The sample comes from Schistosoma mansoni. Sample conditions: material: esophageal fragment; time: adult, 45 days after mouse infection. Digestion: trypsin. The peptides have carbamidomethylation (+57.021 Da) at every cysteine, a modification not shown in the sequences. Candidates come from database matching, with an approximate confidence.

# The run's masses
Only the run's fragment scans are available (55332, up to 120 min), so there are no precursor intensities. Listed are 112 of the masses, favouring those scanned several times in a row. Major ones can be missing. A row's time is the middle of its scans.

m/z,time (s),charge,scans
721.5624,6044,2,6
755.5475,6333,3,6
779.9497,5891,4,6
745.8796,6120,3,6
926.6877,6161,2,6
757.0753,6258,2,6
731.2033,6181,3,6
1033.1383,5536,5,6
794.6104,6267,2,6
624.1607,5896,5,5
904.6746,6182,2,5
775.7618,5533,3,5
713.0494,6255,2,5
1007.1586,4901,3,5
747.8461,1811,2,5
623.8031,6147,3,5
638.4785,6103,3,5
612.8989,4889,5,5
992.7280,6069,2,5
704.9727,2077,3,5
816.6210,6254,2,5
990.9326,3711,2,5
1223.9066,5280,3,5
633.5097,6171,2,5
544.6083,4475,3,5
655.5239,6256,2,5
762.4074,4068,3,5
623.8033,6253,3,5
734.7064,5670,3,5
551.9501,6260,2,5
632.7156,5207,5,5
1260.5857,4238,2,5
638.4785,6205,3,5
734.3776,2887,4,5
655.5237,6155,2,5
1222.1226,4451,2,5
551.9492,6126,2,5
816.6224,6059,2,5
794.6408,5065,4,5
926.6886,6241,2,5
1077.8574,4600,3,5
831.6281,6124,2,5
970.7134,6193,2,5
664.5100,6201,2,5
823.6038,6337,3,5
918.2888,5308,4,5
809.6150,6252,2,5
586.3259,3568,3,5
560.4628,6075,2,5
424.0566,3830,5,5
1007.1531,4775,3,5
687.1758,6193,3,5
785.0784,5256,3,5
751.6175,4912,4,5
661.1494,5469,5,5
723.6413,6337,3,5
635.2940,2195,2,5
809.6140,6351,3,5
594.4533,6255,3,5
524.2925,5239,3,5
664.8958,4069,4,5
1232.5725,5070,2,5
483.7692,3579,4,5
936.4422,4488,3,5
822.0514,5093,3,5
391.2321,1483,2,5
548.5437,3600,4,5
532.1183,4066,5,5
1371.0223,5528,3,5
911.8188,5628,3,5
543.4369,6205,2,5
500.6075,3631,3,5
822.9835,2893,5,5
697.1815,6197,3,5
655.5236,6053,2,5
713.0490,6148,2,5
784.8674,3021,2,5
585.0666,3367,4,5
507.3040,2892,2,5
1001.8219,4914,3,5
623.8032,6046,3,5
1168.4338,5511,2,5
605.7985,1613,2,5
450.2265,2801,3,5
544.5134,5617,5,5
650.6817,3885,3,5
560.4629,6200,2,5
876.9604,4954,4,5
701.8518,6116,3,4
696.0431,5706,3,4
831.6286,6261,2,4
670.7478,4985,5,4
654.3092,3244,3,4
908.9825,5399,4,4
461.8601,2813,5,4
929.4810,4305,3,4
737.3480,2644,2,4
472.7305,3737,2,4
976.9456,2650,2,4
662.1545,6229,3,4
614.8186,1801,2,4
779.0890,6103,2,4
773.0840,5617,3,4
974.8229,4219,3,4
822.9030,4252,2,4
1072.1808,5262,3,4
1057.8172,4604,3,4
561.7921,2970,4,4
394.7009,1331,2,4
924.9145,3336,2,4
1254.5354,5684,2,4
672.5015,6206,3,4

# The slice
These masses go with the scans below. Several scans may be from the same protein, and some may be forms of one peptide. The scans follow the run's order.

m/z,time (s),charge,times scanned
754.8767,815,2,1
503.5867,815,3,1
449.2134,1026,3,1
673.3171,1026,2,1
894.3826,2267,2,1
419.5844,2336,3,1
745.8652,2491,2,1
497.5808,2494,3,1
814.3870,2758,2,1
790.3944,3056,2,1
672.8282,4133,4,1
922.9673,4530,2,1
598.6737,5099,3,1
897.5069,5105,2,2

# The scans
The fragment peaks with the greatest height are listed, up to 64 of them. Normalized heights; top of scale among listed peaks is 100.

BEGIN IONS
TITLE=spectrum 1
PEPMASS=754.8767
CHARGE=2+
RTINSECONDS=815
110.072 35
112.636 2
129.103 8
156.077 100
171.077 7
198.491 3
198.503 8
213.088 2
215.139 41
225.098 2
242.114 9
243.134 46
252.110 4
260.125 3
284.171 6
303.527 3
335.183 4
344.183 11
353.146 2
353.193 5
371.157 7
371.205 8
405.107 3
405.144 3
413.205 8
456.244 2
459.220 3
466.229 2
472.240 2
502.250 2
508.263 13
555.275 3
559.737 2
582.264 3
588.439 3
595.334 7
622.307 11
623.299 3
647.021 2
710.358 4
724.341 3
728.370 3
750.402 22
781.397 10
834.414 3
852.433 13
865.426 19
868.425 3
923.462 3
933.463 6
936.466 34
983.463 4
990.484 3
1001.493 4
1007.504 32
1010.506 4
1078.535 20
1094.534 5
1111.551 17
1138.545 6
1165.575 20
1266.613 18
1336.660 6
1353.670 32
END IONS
Peak annotations:
156.077	y1
284.171	y2
371.205	y3
508.263	y4
622.307	y5
750.402	y6
865.426	y7
936.466	y8
1007.504	y9
1078.535	y10
1165.575	y11
1266.613	y12
243.134	b2
344.183	b3
502.250	b5
1001.493	b10
1138.545	b11
1353.670	b13
353.193	y3-H2O
990.484	y9-NH3
413.205	b4-H2O
555.275	b6-H2O
1336.660	b13-NH3
215.139	a2
225.098	int. HS
242.114	int. TSA-H2O
252.110	int. NH
260.125	int. TSA
110.072	imm. H
Putative peptide: LETSAAADKNHSKH 0.99
Source protein: Cofilin (G4LZY0)

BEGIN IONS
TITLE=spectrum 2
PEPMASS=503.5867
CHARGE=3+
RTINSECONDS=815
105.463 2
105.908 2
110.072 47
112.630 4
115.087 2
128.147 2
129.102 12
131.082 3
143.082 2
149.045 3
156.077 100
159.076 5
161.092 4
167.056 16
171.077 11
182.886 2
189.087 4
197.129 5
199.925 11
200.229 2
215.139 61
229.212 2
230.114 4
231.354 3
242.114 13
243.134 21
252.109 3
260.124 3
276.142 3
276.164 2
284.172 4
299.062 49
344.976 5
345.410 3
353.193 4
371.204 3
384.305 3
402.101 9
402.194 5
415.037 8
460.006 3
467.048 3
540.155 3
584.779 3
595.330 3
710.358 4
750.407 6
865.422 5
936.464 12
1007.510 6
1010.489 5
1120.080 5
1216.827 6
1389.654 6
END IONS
The same neutral mass as scan 1, at another charge and at about the same time. Shared peaks include that scan's b2, y1, y2, y3, y6, y7, y8 and y9.
Peak annotations:
156.077	y1
284.172	y2
371.204	y3
750.407	y6
865.422	y7
936.464	y8
1007.510	y9
243.134	b2
353.193	y3-H2O
215.139	a2
115.087	int. AA-CO
131.082	int. SA-CO
143.082	int. AA
159.076	int. SA
161.092	int. TS-CO
171.077	int. TS-H2O
189.087	int. TS
230.114	int. SAA
242.114	int. TSA-H2O
252.109	int. NH
260.124	int. TSA
110.072	imm. H
Putative peptide: LETSAAADKNHSKH 0.99
Source protein: Cofilin (G4LZY0)

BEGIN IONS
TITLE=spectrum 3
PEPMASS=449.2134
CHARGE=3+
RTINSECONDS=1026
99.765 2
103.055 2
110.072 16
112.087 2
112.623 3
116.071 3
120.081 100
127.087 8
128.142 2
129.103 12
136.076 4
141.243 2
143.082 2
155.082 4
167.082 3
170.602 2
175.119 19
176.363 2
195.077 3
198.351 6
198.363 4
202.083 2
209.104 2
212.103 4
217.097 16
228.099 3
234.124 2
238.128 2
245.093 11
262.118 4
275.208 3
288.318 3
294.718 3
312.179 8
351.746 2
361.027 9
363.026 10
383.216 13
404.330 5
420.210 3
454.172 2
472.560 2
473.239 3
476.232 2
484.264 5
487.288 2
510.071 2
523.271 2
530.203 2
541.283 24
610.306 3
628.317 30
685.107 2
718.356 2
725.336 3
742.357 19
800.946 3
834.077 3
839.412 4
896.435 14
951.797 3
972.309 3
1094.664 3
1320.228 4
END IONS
Peak annotations:
175.119	y1
312.179	y2
383.216	y3
484.264	y4
541.283	y5
628.317	y6
742.357	y7
839.412	y8
420.210	y8++
896.435	y9
262.118	b2
523.271	y5-H2O
610.306	y6-H2O
725.336	y7-NH3
245.093	b2-NH3
234.124	a2
127.087	int. GP-CO
155.082	int. GP
202.083	int. NS
209.104	int. AH
212.103	int. PN
110.072	imm. H
112.087	imm. R-NH3
120.081	imm. F
Putative peptide: FNSTGPNSGTAHR 0.99
Source protein: Putative 4.1 G protein (A0A3Q0KRX1)

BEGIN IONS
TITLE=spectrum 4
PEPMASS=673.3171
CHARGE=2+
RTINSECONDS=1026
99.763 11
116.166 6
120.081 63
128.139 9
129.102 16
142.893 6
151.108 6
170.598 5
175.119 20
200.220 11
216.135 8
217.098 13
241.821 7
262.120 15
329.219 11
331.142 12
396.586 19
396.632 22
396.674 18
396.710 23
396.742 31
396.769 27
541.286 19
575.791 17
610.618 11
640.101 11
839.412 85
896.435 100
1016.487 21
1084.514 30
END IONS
The same neutral mass as scan 3, in a different charge state and at about the same time. Shared peaks include scan 3's b2, y1, y5, y8 and y9.
Peak annotations:
175.119	y1
541.286	y5
839.412	y8
896.435	y9
1084.514	y11
262.120	b2
331.142	b3-H2O
120.081	imm. F
Putative peptide: FNSTGPNSGTAHR 0.90
Source protein: Putative 4.1 G protein (A0A3Q0KRX1)

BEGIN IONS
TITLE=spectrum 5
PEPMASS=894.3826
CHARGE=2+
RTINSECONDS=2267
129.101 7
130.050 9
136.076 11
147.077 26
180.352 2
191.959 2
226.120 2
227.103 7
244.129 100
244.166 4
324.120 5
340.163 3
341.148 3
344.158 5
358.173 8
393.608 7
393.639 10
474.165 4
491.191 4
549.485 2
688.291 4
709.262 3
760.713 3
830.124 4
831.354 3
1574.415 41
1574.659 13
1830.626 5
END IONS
Peak annotations:
147.077	y1
244.129	y2
358.173	y3
344.158	b3
491.191	b4
130.050	y1-NH3
226.120	y2-H2O
227.103	y2-NH3
340.163	y3-H2O
341.148	y3-NH3
474.165	b4-NH3
136.076	imm. Y
Putative peptide: TNQM[+15.9949]PTYENTAYNPQ 0.90
Source protein: Putative marvel-containing potential lipid raft-associated protein (G4VK94)

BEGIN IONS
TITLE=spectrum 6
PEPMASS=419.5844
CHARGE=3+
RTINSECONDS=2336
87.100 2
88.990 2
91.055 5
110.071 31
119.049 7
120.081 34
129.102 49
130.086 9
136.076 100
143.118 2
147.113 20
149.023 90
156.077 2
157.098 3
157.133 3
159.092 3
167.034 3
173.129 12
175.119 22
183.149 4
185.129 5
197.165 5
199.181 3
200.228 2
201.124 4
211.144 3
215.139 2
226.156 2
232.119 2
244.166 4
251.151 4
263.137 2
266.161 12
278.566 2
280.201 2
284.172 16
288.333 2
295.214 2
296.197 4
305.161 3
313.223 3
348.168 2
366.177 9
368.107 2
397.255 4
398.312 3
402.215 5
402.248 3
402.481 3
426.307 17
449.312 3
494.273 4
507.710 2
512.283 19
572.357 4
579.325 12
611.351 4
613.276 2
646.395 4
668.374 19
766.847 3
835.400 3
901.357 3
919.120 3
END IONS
Peak annotations:
147.113	y1
284.172	y2
397.255	y3
512.283	y4
611.351	y5
668.374	y6
313.223	b3
426.307	b4
646.395	b6
129.102	y1-H2O
130.086	y1-NH3
266.161	y2-H2O
494.273	y4-H2O
295.214	b3-H2O
296.197	b3-NH3
398.312	a4
157.098	int. GV
157.133	int. LA-CO
185.129	int. LA
251.151	int. LH
366.177	int. DLH
110.071	imm. H
136.076	imm. Y
Putative peptide: KLALYGVDLHK 0.99
Source protein: Putative 4.1 G protein (A0A3Q0KRX1)

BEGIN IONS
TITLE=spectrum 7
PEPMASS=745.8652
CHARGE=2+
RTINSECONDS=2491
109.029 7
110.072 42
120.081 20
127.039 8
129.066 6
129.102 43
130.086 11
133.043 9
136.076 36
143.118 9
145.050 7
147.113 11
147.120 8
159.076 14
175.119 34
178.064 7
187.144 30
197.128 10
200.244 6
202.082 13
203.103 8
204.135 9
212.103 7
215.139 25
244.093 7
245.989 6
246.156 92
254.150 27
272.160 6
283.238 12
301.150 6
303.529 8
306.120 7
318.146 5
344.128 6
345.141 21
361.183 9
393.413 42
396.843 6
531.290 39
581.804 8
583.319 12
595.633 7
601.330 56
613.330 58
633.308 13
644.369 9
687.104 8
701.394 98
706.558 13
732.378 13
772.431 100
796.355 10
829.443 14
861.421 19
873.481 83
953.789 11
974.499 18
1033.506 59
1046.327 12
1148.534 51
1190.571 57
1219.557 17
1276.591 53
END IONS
Peak annotations:
175.119	y1
246.156	y2
361.183	y3
531.290	y5
644.369	y6
701.394	y7
772.431	y8
873.481	y9
1033.506	y10
1148.534	y11
1276.591	y13
215.139	b2
272.160	b3
197.128	b2-H2O
254.150	b3-H2O
187.144	a2
129.066	int. GA
159.076	int. TG
244.093	int. GAD
345.141	int. TGAD
133.043	imm. C(cam)
Putative peptide: ITGADCTAGLGIDAR 0.99
Source protein: Putative 4.1 G protein (A0A3Q0KRX1)

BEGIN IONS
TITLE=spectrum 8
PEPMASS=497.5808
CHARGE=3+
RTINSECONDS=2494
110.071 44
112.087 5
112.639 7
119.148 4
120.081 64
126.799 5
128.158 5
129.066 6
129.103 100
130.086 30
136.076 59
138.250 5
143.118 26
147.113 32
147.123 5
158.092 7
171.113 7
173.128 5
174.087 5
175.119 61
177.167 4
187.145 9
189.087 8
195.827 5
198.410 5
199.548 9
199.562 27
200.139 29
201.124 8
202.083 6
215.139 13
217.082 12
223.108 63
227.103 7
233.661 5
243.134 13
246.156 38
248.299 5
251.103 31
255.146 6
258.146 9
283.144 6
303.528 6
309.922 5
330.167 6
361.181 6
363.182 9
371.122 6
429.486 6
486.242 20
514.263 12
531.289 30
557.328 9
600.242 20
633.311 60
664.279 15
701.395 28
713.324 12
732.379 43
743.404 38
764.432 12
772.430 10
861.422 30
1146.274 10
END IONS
The same neutral mass as scan 7, in a different charge state and at about the same time. Shared peaks include that scan's b2, y1, y2, y3, y5, y7 and y8.
Peak annotations:
175.119	y1
246.156	y2
361.181	y3
531.289	y5
701.395	y7
772.430	y8
215.139	b2
158.092	y1-NH3
514.263	y5-NH3
600.242	b6-H2O
187.145	a2
112.087	imm. R-NH3
Putative peptide: ITGADCTAGLGIDAR 0.99
Source protein: Putative 4.1 G protein (A0A3Q0KRX1)

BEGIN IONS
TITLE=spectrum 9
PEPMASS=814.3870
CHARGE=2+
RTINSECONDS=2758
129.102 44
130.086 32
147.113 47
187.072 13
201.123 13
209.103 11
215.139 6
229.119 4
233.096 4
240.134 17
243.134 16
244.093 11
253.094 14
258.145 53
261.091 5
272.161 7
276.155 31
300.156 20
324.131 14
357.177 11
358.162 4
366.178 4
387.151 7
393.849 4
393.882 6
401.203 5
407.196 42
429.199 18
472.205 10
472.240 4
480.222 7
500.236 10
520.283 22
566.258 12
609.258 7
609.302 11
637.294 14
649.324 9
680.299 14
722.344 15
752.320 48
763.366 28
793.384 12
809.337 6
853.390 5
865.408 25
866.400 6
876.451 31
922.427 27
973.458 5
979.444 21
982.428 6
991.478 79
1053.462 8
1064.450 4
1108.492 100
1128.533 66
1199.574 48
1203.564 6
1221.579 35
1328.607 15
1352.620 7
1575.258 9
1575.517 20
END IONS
Peak annotations:
147.113	y1
276.155	y2
407.196	y3
520.283	y4
649.324	y5
763.366	y6
876.451	y7
991.478	y8
1128.533	y9
1199.574	y10
1328.607	y11
187.072	b2
300.156	b3
429.199	b4
500.236	b5
637.294	b6
752.320	b7
865.408	b8
979.444	b9
1108.492	b10
1221.579	b11
1352.620	b12
129.102	y1-H2O
130.086	y1-NH3
258.145	y2-H2O
1203.564	b11-H2O
272.161	a3
401.203	a4
472.240	a5
609.302	a6
201.123	int. DI-CO
209.103	int. AH
215.139	int. IE-CO
229.119	int. DI
233.096	int. ME-CO
243.134	int. IE
244.093	int. NE
253.094	int. HD
261.091	int. ME
324.131	int. AHD
357.177	int. INE
358.162	int. DIE
366.178	int. HDI
472.205	int. DINE
480.222	int. HDIN
Putative peptide: ADIEAHDINELMEK 0.99
Source protein: Cofilin (G4LZY0)

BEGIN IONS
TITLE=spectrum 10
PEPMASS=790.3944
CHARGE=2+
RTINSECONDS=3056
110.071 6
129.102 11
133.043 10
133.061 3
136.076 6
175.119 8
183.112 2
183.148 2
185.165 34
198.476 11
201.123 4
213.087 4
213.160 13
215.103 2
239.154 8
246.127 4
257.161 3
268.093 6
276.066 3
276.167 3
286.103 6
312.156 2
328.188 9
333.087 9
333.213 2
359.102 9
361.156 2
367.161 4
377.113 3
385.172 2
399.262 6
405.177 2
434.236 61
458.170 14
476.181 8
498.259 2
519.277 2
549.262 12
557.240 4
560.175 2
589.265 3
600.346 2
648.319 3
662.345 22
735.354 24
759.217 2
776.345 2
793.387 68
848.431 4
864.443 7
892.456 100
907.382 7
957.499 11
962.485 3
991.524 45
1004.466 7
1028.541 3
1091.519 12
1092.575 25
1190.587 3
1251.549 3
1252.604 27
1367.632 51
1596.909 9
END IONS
Peak annotations:
175.119	y1
276.167	y2
434.236	y4
549.262	y5
662.345	y6
793.387	y7
892.456	y8
991.524	y9
1092.575	y10
1252.604	y11
1367.632	y12
213.160	b2
328.188	b3
589.265	b5
185.165	a2
183.112	int. TV-H2O
201.123	int. TV
215.103	int. VD
276.066	int. DC
359.102	int. DCT-H2O
361.156	int. CTV
377.113	int. DCT
476.181	int. VDCT
133.043	imm. C(cam)
Putative peptide: IVDCTVVMLDGTTR 0.70; or LVDCTVVMLDGTTR 0.30
I/L variants: identical fragment masses.
Source protein: Putative 4.1 G protein (A0A3Q0KRX1)

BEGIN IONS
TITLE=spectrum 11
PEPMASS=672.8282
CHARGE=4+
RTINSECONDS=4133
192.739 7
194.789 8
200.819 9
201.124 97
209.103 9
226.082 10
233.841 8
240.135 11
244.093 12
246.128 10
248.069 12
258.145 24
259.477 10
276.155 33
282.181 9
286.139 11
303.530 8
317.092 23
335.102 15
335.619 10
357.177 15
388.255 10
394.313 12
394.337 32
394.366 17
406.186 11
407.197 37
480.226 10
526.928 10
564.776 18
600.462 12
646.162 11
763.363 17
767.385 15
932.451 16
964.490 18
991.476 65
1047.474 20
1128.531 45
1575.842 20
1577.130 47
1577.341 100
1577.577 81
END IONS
Against scan 9, this peptide measures about 1060.52 Da heavier. Recurring here: that scan's y2, y3, y6, y8 and y9.
Peak annotations:
276.155	y2
407.197	y3
763.363	y6
991.476	y8
1128.531	y9
564.776	y9++
201.124	b2
258.145	y2-H2O
357.177	b4-H2O
286.139	int. LDG
317.092	int. SSC-H2O
335.102	int. SSC
Putative peptide: SLSSCLDGLKADIEAHDINELMEK 0.90
Source protein: Cofilin (G4LZY0)

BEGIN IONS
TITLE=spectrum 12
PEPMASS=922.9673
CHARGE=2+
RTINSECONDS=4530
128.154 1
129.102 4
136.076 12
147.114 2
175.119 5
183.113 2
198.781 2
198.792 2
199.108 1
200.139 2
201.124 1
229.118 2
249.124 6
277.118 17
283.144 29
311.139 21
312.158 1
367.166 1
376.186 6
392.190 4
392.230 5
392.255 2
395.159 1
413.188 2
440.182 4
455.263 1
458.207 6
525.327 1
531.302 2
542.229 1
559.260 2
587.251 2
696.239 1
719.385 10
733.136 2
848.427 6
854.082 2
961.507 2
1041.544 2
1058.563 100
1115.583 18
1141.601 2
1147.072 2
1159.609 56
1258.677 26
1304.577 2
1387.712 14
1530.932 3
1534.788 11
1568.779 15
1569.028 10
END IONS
Peak annotations:
175.119	y1
531.302	y4
719.385	y6
848.427	y7
961.507	y8
1058.563	y9
1159.609	y10
1258.677	y11
1387.712	y12
1534.788	y13
311.139	b2
458.207	b3
587.251	b4
1041.544	y9-NH3
1141.601	y10-H2O
283.144	a2
183.113	int. VT-H2O
199.108	int. TP
201.124	int. VT
229.118	int. EV
249.124	int. FE-CO
277.118	int. FE
376.186	int. FEV
440.182	int. YFE
136.076	imm. Y
Putative peptide: FYFEVTPIESTGLWR 0.99
Source protein: Putative 4.1 G protein (A0A3Q0KRX1)

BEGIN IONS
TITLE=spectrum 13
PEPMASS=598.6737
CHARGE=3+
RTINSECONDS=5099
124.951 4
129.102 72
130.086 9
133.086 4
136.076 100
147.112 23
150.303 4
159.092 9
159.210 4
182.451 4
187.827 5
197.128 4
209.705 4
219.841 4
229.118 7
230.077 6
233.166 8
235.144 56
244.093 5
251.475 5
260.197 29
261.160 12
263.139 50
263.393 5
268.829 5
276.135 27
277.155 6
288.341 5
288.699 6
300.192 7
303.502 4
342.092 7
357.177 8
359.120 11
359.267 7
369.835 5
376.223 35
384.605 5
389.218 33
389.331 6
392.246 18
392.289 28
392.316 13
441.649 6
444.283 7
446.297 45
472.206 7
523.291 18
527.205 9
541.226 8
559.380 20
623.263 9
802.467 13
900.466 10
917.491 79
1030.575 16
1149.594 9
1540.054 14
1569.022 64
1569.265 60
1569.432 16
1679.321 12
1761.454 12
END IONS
Peak annotations:
147.112	y1
260.197	y2
359.267	y3
446.297	y4
559.380	y5
802.467	y7
917.491	y8
1030.575	y9
263.139	b2
376.223	b3
523.291	b4
129.102	y1-H2O
130.086	y1-NH3
900.466	y8-NH3
235.144	a2
229.118	int. ID
230.077	int. DN
233.166	int. LF-CO
244.093	int. NE
261.160	int. LF
276.135	int. FQ
300.192	int. ISV
357.177	int. NEI
359.120	int. DNE
389.218	int. LFQ
472.206	int. IDNE
136.076	imm. Y
Putative peptide: YVLFQIIDNEISVIK 0.99
Source protein: Cofilin (G4LZY0)

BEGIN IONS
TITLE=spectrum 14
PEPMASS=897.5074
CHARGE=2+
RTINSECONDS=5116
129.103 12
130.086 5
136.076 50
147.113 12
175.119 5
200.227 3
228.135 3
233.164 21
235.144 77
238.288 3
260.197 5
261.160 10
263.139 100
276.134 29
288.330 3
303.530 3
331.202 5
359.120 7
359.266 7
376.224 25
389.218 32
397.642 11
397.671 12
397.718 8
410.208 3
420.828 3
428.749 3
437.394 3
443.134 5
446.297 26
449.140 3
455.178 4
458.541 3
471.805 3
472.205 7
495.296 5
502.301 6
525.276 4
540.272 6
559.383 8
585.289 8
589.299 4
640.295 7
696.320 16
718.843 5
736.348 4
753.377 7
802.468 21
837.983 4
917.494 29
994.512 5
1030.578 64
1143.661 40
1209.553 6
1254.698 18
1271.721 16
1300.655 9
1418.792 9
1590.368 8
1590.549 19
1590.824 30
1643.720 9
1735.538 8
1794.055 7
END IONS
Same neutral mass as scan 13, in a different charge state and at about the same time. Shared peaks include scan 13's y1, y2, y3, y4, y5, y7, y8 and y9.
Peak annotations:
147.113	y1
260.197	y2
359.266	y3
446.297	y4
559.383	y5
802.468	y7
917.494	y8
1030.578	y9
1143.661	y10
1271.721	y11
1418.792	y12
263.139	b2
376.224	b3
129.103	y1-H2O
130.086	y1-NH3
1254.698	y11-NH3
235.144	a2
233.164	int. LF-CO
261.160	int. LF
276.134	int. FQ
359.120	int. DNE
389.218	int. LFQ
472.205	int. IDNE
502.301	int. LFQI
136.076	imm. Y
Putative peptide: YVLFQIIDNEISVIK 0.99
Source protein: Cofilin (G4LZY0)

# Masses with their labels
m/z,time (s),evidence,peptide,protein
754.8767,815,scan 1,LETSAAADKNHSKH,Cofilin (G4LZY0)
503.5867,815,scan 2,LETSAAADKNHSKH,Cofilin (G4LZY0)
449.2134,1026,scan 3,FNSTGPNSGTAHR,Putative 4.1 G protein (A0A3Q0KRX1)
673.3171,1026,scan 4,FNSTGPNSGTAHR,Putative 4.1 G protein (A0A3Q0KRX1)
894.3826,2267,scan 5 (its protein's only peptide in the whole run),TNQM[+15.9949]PTYENTAYNPQ,Putative marvel-containing potential lipid raft-associated protein (G4VK94) (rests on one peptide)
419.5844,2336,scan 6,KLALYGVDLHK,Putative 4.1 G protein (A0A3Q0KRX1)
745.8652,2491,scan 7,ITGADCTAGLGIDAR,Putative 4.1 G protein (A0A3Q0KRX1)
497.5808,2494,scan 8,ITGADCTAGLGIDAR,Putative 4.1 G protein (A0A3Q0KRX1)
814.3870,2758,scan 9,ADIEAHDINELMEK,Cofilin (G4LZY0)
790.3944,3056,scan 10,IVDCTVVMLDGTTR (I or L uncertain),Putative 4.1 G protein (A0A3Q0KRX1)
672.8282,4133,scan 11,SLSSCLDGLKADIEAHDINELMEK,Cofilin (G4LZY0)
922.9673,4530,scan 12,FYFEVTPIESTGLWR,Putative 4.1 G protein (A0A3Q0KRX1)
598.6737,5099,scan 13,YVLFQIIDNEISVIK,Cofilin (G4LZY0)
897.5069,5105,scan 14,YVLFQIIDNEISVIK,Cofilin (G4LZY0)

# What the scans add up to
- Scans 1, 2, 9, 11, 13 and 14: 4 peptides of Cofilin (G4LZY0). These scans cover residues 26-40 and 103-140 of its 140 residues.
- Scans 3, 4, 6, 7, 8, 10 and 12: 5 peptides of Putative 4.1 G protein (A0A3Q0KRX1). These scans cover residues 60-72, 123-136, 309-319, 570-584 and 806-820 of its 1086 residues.